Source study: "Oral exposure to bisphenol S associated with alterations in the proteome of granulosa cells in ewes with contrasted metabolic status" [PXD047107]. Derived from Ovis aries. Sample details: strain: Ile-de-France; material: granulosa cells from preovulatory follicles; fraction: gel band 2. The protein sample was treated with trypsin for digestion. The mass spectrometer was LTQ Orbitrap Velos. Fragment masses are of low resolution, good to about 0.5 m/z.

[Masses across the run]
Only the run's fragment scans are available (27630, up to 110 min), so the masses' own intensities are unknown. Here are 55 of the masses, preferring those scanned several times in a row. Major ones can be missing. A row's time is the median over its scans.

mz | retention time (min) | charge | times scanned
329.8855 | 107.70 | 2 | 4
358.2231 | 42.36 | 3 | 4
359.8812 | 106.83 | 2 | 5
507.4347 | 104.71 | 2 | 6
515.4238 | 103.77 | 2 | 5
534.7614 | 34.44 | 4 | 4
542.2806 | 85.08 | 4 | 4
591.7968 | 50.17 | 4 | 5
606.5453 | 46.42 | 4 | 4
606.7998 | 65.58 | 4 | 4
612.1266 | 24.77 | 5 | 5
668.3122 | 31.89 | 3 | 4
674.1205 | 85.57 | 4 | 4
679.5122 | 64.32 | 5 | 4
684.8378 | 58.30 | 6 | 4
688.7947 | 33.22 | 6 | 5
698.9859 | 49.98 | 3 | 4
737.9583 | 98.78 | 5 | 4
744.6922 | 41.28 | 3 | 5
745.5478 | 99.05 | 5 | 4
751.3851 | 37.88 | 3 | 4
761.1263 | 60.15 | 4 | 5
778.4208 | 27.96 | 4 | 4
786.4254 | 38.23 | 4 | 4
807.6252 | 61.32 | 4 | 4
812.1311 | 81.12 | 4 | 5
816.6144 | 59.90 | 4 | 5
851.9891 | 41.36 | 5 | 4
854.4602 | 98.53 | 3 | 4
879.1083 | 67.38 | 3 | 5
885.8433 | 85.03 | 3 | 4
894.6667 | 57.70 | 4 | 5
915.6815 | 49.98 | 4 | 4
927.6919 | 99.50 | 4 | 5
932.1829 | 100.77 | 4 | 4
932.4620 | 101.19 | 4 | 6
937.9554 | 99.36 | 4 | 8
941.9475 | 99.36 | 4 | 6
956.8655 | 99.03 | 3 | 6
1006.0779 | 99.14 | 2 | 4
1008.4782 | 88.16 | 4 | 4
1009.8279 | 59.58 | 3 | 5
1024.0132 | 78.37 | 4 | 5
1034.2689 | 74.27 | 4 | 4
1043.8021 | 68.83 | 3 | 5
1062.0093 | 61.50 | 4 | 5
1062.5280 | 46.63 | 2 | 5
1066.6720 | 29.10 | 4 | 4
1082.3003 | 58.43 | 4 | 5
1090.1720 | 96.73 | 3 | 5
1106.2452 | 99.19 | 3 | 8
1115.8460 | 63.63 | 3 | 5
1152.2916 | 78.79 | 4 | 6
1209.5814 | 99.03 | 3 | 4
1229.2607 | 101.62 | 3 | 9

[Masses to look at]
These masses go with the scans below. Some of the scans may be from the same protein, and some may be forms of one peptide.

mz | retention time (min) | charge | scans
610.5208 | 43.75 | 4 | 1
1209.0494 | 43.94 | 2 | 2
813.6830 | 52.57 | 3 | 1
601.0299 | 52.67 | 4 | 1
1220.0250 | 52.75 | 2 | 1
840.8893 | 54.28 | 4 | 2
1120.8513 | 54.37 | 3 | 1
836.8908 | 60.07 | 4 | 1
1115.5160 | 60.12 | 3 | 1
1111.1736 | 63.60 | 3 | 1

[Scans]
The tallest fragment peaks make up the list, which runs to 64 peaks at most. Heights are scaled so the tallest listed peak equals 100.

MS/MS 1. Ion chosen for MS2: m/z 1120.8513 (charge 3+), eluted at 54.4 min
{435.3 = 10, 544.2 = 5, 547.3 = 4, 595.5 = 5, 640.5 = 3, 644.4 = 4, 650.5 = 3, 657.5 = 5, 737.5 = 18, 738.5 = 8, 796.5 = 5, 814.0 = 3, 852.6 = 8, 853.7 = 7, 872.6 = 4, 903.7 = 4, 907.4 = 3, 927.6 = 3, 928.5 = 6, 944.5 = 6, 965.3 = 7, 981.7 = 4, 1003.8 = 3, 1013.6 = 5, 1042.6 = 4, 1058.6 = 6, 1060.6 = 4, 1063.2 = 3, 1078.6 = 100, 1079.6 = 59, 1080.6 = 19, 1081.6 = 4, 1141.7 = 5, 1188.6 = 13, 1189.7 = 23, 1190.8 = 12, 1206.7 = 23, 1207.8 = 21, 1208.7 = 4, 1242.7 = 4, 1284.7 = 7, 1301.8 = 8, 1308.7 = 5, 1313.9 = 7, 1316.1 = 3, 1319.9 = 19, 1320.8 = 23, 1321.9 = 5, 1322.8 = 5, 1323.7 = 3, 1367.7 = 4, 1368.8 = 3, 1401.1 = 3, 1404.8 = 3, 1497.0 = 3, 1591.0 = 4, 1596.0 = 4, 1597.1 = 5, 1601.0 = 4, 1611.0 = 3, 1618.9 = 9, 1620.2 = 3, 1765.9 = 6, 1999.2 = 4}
Likeliest peptide: E(+14.02)C(+57.02)EEIIRNGGETSEM(+15.99)YLIQPEDSSKPYR
Estimated confidence: less likely
Runners-up: EC(+57.02)E(+14.02)EIIRNGGETSEM(+15.99)YLIQPEDSSKPYR, less likely; EC(+57.02)EE(+14.02)IIRNGGETSEM(+15.99)YLIQPEDSSKPYR, less likely
The doubt is over which residue is modified.
Explained peaks (top candidate):
y3: 435.3
y5: 650.5
y6: 737.5
y7: 852.6
y8: 981.7
y9: 1078.6
y10: 1206.7
y11: 1319.9
y13: 1596.0
b7: 944.5
b8: 1058.6
b14: 1618.9
b15: 1765.9
b16++: 965.3
y9-H2O: 1060.6
y10-H2O: 1188.6
y10-NH3: 1189.7
b5-H2O: 657.5
b11-NH3: 1284.7
b11 or y11-H2O: 1301.8
y6 M+1: 738.5
y9 M+1: 1079.6
y10 M+1: 1207.8

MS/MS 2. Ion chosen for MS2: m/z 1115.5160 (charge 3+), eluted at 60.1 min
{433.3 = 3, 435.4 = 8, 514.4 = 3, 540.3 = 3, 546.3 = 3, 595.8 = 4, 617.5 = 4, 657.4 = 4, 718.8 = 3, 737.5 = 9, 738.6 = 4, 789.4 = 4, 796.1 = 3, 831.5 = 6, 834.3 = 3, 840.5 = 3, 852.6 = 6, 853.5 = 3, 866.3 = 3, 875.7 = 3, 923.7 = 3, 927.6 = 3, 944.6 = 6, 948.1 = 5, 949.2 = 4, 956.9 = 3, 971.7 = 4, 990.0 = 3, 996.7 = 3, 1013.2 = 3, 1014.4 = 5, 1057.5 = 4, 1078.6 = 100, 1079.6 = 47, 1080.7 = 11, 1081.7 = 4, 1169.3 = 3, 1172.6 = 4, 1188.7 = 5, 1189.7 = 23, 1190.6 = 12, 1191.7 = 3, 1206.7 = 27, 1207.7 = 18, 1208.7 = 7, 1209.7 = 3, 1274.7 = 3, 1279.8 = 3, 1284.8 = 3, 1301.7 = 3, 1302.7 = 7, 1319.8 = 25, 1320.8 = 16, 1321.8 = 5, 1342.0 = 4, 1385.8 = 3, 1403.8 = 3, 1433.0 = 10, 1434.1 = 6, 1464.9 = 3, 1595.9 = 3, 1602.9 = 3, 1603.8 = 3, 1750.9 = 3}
Likeliest peptide: E(+14.02)C(+57.02)EEIIRNGGETSEMYLIQPEDSSKPYR
Estimated confidence: less likely
Runners-up: EC(+57.02)E(+14.02)EIIRNGGETSEMYLIQPEDSSKPYR, less likely; EC(+57.02)EE(+14.02)IIRNGGETSEMYLIQPEDSSKPYR, less likely
The doubt is over which residue is modified.
Explained peaks (top candidate):
y3: 435.4
y6: 737.5
y7: 852.6
y9: 1078.6
y10: 1206.7
y11: 1319.8
y12: 1433.0
y13: 1595.9
b3: 433.3
b7: 944.6
b10: 1172.6
b11: 1301.7
b15++: 875.7
y10-H2O: 1188.7
y10-NH3: 1189.7
b5-H2O: 657.4
b7-NH3: 927.6
b12-NH3: 1385.8
b16-H2O++: 948.1
y6 M+1: 738.6
y7 M+1: 853.5
y9 M+1: 1079.6
y10-NH3 M+1: 1190.6
y10 M+1: 1207.7
y11 M+1: 1320.8
y12 M+1: 1434.1

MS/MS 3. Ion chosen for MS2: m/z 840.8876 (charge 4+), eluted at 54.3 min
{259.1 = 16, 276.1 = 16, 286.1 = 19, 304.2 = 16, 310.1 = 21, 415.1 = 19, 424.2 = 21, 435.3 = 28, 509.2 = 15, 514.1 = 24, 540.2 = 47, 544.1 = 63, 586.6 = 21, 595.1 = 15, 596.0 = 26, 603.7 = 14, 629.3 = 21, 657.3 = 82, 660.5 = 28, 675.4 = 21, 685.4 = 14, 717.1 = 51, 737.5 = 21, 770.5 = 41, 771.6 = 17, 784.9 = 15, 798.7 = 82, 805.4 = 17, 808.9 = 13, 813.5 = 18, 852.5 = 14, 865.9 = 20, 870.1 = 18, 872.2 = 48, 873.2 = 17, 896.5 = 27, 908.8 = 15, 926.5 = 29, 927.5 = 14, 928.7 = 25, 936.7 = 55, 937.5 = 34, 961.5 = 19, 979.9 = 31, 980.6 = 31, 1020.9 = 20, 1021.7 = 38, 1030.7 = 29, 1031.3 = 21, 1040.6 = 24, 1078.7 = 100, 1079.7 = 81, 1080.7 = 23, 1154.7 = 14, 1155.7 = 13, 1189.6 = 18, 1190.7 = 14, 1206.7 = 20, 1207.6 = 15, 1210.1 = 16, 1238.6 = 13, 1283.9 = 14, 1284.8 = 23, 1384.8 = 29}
Likeliest peptide: no reliable match

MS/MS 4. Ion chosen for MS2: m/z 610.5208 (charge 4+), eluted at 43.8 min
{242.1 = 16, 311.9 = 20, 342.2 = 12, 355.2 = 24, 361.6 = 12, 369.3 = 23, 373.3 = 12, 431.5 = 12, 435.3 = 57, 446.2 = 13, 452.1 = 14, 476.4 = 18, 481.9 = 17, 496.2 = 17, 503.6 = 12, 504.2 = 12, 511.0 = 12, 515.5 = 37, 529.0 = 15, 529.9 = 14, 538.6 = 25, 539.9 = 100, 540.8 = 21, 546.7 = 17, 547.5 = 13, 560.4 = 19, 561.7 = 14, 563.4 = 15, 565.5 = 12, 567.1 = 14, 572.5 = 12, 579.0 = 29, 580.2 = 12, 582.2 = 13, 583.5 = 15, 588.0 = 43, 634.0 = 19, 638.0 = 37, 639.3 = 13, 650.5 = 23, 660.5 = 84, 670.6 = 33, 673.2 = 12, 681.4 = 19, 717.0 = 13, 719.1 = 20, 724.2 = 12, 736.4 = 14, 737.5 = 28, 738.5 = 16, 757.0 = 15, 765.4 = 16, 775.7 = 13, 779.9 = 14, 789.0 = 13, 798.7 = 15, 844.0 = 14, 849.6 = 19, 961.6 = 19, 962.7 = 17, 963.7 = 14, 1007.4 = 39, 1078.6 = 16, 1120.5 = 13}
Likeliest peptide: NGGETSEMYLIQPEDSSKPYR, carrying a potassium ion in place of a proton (+37.956 Da) at an undetermined site
Estimated confidence: highly likely
Explained peaks:
y3: 435.3
y4: 563.4
y5: 650.5
y6: 737.5
y9: 1078.6
y9++: 539.9
y11++: 660.5
y12++: 717.0
y13++: 798.7
y19+++: 757.0
b9: 1007.4
b10: 1120.5
b12++: 681.4
y6 M+1: 738.5

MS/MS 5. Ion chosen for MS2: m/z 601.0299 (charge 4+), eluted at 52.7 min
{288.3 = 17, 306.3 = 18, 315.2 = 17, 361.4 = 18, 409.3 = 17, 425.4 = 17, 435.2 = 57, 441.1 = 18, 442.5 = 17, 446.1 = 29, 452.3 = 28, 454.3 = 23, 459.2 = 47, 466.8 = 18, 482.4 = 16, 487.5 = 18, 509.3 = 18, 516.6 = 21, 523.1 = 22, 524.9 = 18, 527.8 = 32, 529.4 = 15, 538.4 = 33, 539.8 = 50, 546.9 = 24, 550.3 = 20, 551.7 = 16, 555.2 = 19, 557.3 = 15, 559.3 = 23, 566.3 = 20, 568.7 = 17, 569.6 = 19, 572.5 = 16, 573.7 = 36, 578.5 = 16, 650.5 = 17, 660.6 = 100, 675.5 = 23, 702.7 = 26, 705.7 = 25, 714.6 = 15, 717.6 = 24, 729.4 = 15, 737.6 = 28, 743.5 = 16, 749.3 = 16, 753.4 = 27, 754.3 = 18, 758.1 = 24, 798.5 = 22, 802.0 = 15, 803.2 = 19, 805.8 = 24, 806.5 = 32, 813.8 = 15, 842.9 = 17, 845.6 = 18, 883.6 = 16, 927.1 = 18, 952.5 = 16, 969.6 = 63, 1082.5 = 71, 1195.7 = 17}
Relative to scan 4, the neutral mass is about 37.96 Da lighter. Shared peaks include scan 4's y3, y5, y6, y9++, y11++ and y13++. Shifted by that mass: that scan's b9 to 969.6, b10 to 1082.5.
Likeliest peptide: NGGETSEMYLIQPEDSSKPYR
Estimated confidence: almost certain
Explained peaks:
y3: 435.2
y5: 650.5
y6: 737.6
y9++: 539.8
y11++: 660.6
y13++: 798.5
b5: 459.2
b7: 675.5
b8: 806.5
b9: 969.6
b10: 1082.5
b11: 1195.7
b6-NH3: 529.4
b9-NH3: 952.5

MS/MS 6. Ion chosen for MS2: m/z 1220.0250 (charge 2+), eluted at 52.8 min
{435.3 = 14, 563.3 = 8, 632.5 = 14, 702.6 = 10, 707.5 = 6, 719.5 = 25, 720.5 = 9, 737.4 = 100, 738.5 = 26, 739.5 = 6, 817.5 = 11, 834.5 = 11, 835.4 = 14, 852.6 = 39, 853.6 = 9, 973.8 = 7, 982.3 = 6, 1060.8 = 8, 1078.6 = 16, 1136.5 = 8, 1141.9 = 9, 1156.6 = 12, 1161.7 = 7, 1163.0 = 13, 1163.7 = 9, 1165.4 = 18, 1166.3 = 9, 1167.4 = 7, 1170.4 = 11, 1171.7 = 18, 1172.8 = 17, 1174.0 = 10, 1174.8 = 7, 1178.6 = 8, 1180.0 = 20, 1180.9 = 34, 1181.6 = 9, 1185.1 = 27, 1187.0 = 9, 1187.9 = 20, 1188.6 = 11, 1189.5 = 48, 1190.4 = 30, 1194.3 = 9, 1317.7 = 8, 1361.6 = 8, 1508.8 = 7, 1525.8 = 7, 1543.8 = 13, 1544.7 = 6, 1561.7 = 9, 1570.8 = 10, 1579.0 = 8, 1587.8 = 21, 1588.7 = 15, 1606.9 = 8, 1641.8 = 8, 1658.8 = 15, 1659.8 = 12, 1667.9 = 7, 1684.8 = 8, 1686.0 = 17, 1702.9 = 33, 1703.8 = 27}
Likeliest peptide: NGGETSEMYLIQPEDSSKPYR with a calcium ion in place of two protons (+37.947 Da); the site is not settled
Estimated confidence: about even
Explained peaks:
y3: 435.3
y4: 563.3
y6: 737.4
y7: 852.6
y9: 1078.6
b12: 1361.6
b14: 1587.8
b15: 1702.9
y5-H2O: 632.5
y6-H2O: 719.5
y7-H2O: 834.5
y7-NH3: 835.4
y10-H2O: 1188.6
y13-NH3: 1579.0
b14-NH3: 1570.8
b15-H2O: 1684.8
y6-H2O M+1: 720.5
y6 M+1: 738.5
y7 M+1: 853.6
b14 M+1: 1588.7
b15 M+1: 1703.8

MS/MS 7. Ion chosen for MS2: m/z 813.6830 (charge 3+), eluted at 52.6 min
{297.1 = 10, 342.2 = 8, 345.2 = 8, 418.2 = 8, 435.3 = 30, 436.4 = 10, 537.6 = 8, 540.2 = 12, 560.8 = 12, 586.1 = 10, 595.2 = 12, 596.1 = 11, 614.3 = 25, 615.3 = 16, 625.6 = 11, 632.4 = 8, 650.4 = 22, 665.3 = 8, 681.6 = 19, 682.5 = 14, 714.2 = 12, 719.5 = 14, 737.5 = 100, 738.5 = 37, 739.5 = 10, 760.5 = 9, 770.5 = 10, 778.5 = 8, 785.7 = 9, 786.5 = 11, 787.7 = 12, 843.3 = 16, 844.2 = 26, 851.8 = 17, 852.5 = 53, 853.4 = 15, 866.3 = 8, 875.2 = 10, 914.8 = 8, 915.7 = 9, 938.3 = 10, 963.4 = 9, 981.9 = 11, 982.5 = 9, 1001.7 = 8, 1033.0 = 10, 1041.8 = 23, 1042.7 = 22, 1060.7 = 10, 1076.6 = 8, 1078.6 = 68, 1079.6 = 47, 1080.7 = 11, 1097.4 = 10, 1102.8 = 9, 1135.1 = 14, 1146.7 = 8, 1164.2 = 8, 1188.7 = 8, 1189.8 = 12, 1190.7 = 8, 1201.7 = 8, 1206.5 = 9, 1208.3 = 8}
Likeliest peptide: NGGETSEMYLIQPEDSSKPYR and a calcium ion in place of two protons (+37.947 Da), position not fixed by the fragments
Estimated confidence: about even
Explained peaks:
y3: 435.3
y5: 650.4
y6: 737.5
y7: 852.5
y9: 1078.6
y10: 1206.5
y17++: 1041.8
b8: 844.2
b10++: 560.8
b12++: 681.6
b15++: 851.8
y5-H2O: 632.4
y10-H2O: 1188.7
y3 M+1: 436.4
y6 M+1: 738.5
y7 M+1: 853.4
y9 M+1: 1079.6

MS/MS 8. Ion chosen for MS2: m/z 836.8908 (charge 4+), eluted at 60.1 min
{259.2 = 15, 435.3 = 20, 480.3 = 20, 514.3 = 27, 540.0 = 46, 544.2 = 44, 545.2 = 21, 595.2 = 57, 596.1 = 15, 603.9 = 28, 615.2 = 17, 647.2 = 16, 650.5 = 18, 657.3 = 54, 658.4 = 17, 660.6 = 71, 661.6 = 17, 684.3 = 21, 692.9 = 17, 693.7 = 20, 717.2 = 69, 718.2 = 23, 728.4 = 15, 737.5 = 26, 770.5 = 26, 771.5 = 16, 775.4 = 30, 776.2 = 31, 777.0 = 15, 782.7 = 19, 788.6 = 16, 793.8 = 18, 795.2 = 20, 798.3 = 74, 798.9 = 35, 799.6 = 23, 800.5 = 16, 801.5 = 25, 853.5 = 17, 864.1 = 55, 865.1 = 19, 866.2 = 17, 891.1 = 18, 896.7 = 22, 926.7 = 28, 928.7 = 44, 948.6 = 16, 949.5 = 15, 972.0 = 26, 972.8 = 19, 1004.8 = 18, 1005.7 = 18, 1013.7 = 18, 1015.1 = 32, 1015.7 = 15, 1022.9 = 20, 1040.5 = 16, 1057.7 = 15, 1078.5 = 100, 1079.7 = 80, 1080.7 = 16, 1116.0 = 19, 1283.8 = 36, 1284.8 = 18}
Likeliest peptide: E(+14.02)C(+57.02)EEIIRNGGETSEMYLIQPEDSSKPYR
Estimated confidence: less likely
Runners-up: EC(+57.02)EE(+14.02)IIRNGGETSEMYLIQPEDSSKPYR, less likely; EC(+57.02)E(+14.02)EIIRNGGETSEMYLIQPEDSSKPYR, less likely
The doubt is over which residue is modified.
Explained peaks (top candidate):
y3: 435.3
y5: 650.5
y6: 737.5
y9: 1078.5
y9++: 540.0
y10++: 603.9
y11++: 660.6
y12++: 717.2
y13++: 798.3
y14++: 864.1
y16++: 972.0
y17++: 1022.9
y19++: 1116.0
y23+++: 891.1
b27+++: 1057.7
b4-H2O: 544.2
b5-H2O: 657.3
b8-H2O: 1040.5
a5: 647.2
y15++ or y24+++: 928.7
b17++ or y17-H2O++: 1013.7
b4-H2O M+1: 545.2
b5-H2O M+1: 658.4
y9 M+1: 1079.7

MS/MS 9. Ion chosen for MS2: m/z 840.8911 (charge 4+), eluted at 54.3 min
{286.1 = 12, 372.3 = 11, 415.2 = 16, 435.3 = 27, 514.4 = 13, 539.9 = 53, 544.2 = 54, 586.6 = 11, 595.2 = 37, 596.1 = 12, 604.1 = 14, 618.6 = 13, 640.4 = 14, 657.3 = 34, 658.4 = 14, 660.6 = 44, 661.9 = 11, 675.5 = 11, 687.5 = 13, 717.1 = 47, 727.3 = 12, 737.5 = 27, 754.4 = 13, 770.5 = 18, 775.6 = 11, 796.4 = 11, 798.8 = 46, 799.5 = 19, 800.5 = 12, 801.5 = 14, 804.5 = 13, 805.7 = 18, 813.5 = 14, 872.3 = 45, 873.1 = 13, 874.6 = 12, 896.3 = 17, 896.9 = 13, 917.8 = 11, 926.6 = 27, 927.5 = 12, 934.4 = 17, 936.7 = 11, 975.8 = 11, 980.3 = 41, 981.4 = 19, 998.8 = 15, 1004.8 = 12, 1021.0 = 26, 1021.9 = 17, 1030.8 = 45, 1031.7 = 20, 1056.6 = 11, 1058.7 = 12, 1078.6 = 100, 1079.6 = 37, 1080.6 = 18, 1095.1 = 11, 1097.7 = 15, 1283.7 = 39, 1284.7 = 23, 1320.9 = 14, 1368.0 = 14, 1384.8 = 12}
Compared with scan 5, this peptide measures about 959.44 Da heavier. Shared peaks include that scan's y3, y6, y9++, y11++ and y13++.
Likeliest peptide: E(+14.02)C(+57.02)EEIIRNGGETSEM(+15.99)YLIQPEDSSKPYR
Estimated confidence: about even
Runners-up: EC(+57.02)E(+14.02)EIIRNGGETSEM(+15.99)YLIQPEDSSKPYR, less likely; EC(+57.02)EE(+14.02)IIRNGGETSEM(+15.99)YLIQPEDSSKPYR, less likely
The doubt is over which residue is modified.
Explained peaks (top candidate):
y3: 435.3
y6: 737.5
y9: 1078.6
y9++: 539.9
y10++: 604.1
y11++: 660.6
y12++: 717.1
y13++: 798.8
y14++: 872.3
y15++: 936.7
y16++: 980.3
y17++: 1030.8
y17+++: 687.5
y18++: 1095.1
b5: 675.5
b8: 1058.7
b2-H2O: 286.1
b3-H2O: 415.2
b4-H2O: 544.2
b5-H2O: 657.3
b6-H2O: 770.5
b7-H2O: 926.6
b11-H2O: 1283.7
b15-H2O++: 874.6
b5-H2O M+1: 658.4
b7-H2O M+1: 927.5
y9 M+1: 1079.6
b11-H2O M+1: 1284.7

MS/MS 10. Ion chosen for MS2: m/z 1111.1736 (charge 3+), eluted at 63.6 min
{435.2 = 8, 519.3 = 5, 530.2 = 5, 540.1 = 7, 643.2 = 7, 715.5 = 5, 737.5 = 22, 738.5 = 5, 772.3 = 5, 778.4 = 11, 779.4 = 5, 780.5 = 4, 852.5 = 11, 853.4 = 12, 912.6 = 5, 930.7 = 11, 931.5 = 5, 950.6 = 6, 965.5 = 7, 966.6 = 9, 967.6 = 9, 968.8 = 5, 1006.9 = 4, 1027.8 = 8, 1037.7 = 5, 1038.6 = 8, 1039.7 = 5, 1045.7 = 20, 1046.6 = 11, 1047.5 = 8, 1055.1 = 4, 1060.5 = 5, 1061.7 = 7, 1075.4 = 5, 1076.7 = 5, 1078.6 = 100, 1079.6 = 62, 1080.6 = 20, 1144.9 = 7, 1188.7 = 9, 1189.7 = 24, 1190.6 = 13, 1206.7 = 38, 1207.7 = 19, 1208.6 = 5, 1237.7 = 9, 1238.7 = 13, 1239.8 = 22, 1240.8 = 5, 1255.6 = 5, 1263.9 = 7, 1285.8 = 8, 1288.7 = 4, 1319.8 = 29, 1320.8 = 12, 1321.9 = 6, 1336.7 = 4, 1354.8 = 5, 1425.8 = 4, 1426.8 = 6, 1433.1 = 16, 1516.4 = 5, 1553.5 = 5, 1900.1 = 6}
Against scan 5, the neutral mass is about 930.41 Da heavier. The peaks in common include scan 5's y3, y6 and y9++.
Likeliest peptide: EC(+57.02)EEIIRN(+0.98)GGETSEMYLIQPEDSSKPYR
Estimated confidence: more likely than not
Explained peaks:
y3: 435.2
y6: 737.5
y7: 852.5
y9: 1078.6
y9++: 540.1
y10: 1206.7
y11: 1319.8
b7: 930.7
b8: 1045.7
b11: 1288.7
b16++: 950.6
y9-H2O: 1060.5
y10-H2O: 1188.7
y10-NH3: 1189.7
b4-H2O: 530.2
b7-H2O: 912.6
y6 M+1: 738.5
b7 M+1: 931.5
b8 M+1: 1046.6
y9 M+1: 1079.6
y10-NH3 M+1: 1190.6
y10 M+1: 1207.7
y11 M+1: 1320.8

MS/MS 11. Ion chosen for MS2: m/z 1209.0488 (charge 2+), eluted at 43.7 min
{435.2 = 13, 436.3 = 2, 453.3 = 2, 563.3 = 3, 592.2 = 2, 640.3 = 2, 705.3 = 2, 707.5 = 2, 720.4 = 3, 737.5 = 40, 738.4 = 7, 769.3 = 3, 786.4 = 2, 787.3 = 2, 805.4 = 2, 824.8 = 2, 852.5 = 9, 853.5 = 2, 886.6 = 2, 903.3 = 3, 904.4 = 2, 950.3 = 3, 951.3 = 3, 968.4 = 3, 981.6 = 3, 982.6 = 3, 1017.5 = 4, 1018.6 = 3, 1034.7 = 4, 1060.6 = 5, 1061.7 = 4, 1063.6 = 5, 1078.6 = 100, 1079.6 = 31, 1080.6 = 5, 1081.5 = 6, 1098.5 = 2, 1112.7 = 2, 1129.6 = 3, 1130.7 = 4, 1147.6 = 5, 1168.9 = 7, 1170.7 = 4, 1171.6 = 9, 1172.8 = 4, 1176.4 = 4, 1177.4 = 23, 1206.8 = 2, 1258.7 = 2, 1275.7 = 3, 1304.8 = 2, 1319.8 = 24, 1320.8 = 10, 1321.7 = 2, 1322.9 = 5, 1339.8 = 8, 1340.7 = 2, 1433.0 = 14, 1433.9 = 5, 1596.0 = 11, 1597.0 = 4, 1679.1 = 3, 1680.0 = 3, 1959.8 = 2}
Against scan 5, this peptide measures about 15.99 Da heavier. The peaks in common include that scan's y3 and y6. Moved by the same mass: that scan's b10 to 1098.5.
Likeliest peptide: NGGETSEM(+15.99)YLIQPEDSSKPYR
Estimated confidence: almost certain
Explained peaks:
y3: 435.2
y4: 563.3
y6: 737.5
y7: 852.5
y8: 981.6
y9: 1078.6
y10: 1206.8
y11: 1319.8
y12: 1433.0
y13: 1596.0
b10: 1098.5
b12: 1339.8
y6-NH3: 720.4
y9-H2O: 1060.6
b8-NH3: 805.4
b9-NH3: 968.4
b10-NH3: 1081.5
y3 M+1: 436.3
y6 M+1: 738.4
y7 M+1: 853.5
y9 M+1: 1079.6
y11 M+1: 1320.8
b12 M+1: 1340.7
y12 M+1: 1433.9
y13 M+1: 1597.0

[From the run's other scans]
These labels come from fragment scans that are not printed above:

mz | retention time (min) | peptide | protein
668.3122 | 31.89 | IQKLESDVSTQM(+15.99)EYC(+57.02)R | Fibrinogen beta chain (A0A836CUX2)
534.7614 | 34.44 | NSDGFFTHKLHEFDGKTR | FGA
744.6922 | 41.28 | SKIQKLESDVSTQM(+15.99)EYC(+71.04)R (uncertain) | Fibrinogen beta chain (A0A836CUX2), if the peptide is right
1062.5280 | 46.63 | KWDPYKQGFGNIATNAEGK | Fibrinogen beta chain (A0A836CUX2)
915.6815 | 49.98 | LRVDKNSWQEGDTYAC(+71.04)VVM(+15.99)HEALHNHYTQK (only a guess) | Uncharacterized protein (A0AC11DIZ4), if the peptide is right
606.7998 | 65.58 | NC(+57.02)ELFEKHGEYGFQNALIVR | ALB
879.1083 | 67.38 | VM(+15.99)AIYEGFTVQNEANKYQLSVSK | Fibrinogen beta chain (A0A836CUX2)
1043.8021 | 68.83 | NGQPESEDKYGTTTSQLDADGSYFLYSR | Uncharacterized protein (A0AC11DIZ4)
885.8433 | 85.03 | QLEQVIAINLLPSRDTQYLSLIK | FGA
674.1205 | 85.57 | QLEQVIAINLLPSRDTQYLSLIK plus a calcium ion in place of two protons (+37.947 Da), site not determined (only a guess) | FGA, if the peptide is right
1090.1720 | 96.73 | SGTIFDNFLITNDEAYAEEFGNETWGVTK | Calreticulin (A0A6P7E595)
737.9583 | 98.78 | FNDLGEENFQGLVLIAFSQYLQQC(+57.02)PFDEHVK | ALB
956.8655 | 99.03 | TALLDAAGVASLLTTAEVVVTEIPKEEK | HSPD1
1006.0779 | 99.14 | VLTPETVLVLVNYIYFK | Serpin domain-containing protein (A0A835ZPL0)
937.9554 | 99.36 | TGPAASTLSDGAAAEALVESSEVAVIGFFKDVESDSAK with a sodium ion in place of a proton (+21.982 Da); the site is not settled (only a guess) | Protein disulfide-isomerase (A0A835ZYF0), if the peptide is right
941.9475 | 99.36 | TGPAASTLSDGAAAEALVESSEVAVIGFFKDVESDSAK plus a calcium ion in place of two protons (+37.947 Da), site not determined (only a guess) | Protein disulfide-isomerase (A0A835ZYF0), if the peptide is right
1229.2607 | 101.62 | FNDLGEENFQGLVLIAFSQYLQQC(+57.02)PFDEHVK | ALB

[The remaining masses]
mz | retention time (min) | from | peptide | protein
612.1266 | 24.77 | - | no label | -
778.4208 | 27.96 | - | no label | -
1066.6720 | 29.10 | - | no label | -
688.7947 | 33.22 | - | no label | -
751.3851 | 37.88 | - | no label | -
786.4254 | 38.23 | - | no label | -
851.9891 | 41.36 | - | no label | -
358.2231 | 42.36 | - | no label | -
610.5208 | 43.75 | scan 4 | NGGETSEMYLIQPEDSSKPYR + a potassium ion in place of a proton (+37.956 Da) (site open) | Fibrinogen beta chain (A0A836CUX2)
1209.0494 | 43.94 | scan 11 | NGGETSEM(+15.99)YLIQPEDSSKPYR | Fibrinogen beta chain (A0A836CUX2)
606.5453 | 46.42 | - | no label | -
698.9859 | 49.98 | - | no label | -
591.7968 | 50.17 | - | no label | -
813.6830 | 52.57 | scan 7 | NGGETSEMYLIQPEDSSKPYR with a calcium ion in place of two protons (+37.947 Da); the site is not settled (only a guess) | Fibrinogen beta chain (A0A836CUX2), if the peptide is right
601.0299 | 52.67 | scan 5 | NGGETSEMYLIQPEDSSKPYR | Fibrinogen beta chain (A0A836CUX2)
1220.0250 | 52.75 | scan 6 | NGGETSEMYLIQPEDSSKPYR with a calcium ion in place of two protons (+37.947 Da); the site is not settled (only a guess) | Fibrinogen beta chain (A0A836CUX2), if the peptide is right
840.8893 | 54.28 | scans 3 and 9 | E(+14.02)C(+57.02)EEIIRNGGETSEM(+15.99)YLIQPEDSSKPYR (site uncertain) | Fibrinogen beta chain (A0A836CUX2)
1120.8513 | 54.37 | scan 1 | E(+14.02)C(+57.02)EEIIRNGGETSEM(+15.99)YLIQPEDSSKPYR (site uncertain) | Fibrinogen beta chain (A0A836CUX2)
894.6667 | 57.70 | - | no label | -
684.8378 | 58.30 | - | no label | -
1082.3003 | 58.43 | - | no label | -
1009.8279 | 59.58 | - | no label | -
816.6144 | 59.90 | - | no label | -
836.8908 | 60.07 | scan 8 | E(+14.02)C(+57.02)EEIIRNGGETSEMYLIQPEDSSKPYR (site uncertain) | Fibrinogen beta chain (A0A836CUX2)
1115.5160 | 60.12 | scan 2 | E(+14.02)C(+57.02)EEIIRNGGETSEMYLIQPEDSSKPYR (only a guess) | Fibrinogen beta chain (A0A836CUX2), if the peptide is right
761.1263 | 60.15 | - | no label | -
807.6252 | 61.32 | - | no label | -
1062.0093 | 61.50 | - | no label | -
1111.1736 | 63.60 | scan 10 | EC(+57.02)EEIIRN(+0.98)GGETSEMYLIQPEDSSKPYR (uncertain) | Fibrinogen beta chain (A0A836CUX2), if the peptide is right
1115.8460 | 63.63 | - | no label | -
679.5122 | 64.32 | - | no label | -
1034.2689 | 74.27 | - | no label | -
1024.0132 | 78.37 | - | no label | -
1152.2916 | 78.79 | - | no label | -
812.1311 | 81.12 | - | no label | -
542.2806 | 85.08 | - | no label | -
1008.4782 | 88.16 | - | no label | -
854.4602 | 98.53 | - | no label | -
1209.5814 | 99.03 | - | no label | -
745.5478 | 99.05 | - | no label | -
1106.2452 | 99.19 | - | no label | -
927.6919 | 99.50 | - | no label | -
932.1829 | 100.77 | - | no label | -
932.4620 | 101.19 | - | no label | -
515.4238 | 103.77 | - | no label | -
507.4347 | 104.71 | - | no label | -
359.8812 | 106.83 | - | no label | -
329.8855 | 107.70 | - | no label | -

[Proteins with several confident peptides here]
- Scans 1, 4, 5, 8, 9 and 11: 2 peptides of Fibrinogen beta chain (JEQ12_007054, A0A836CUX2). These scans cover residues 243-270 of its 494 residues. Scans 2, 6, 7 and 10 may belong here too.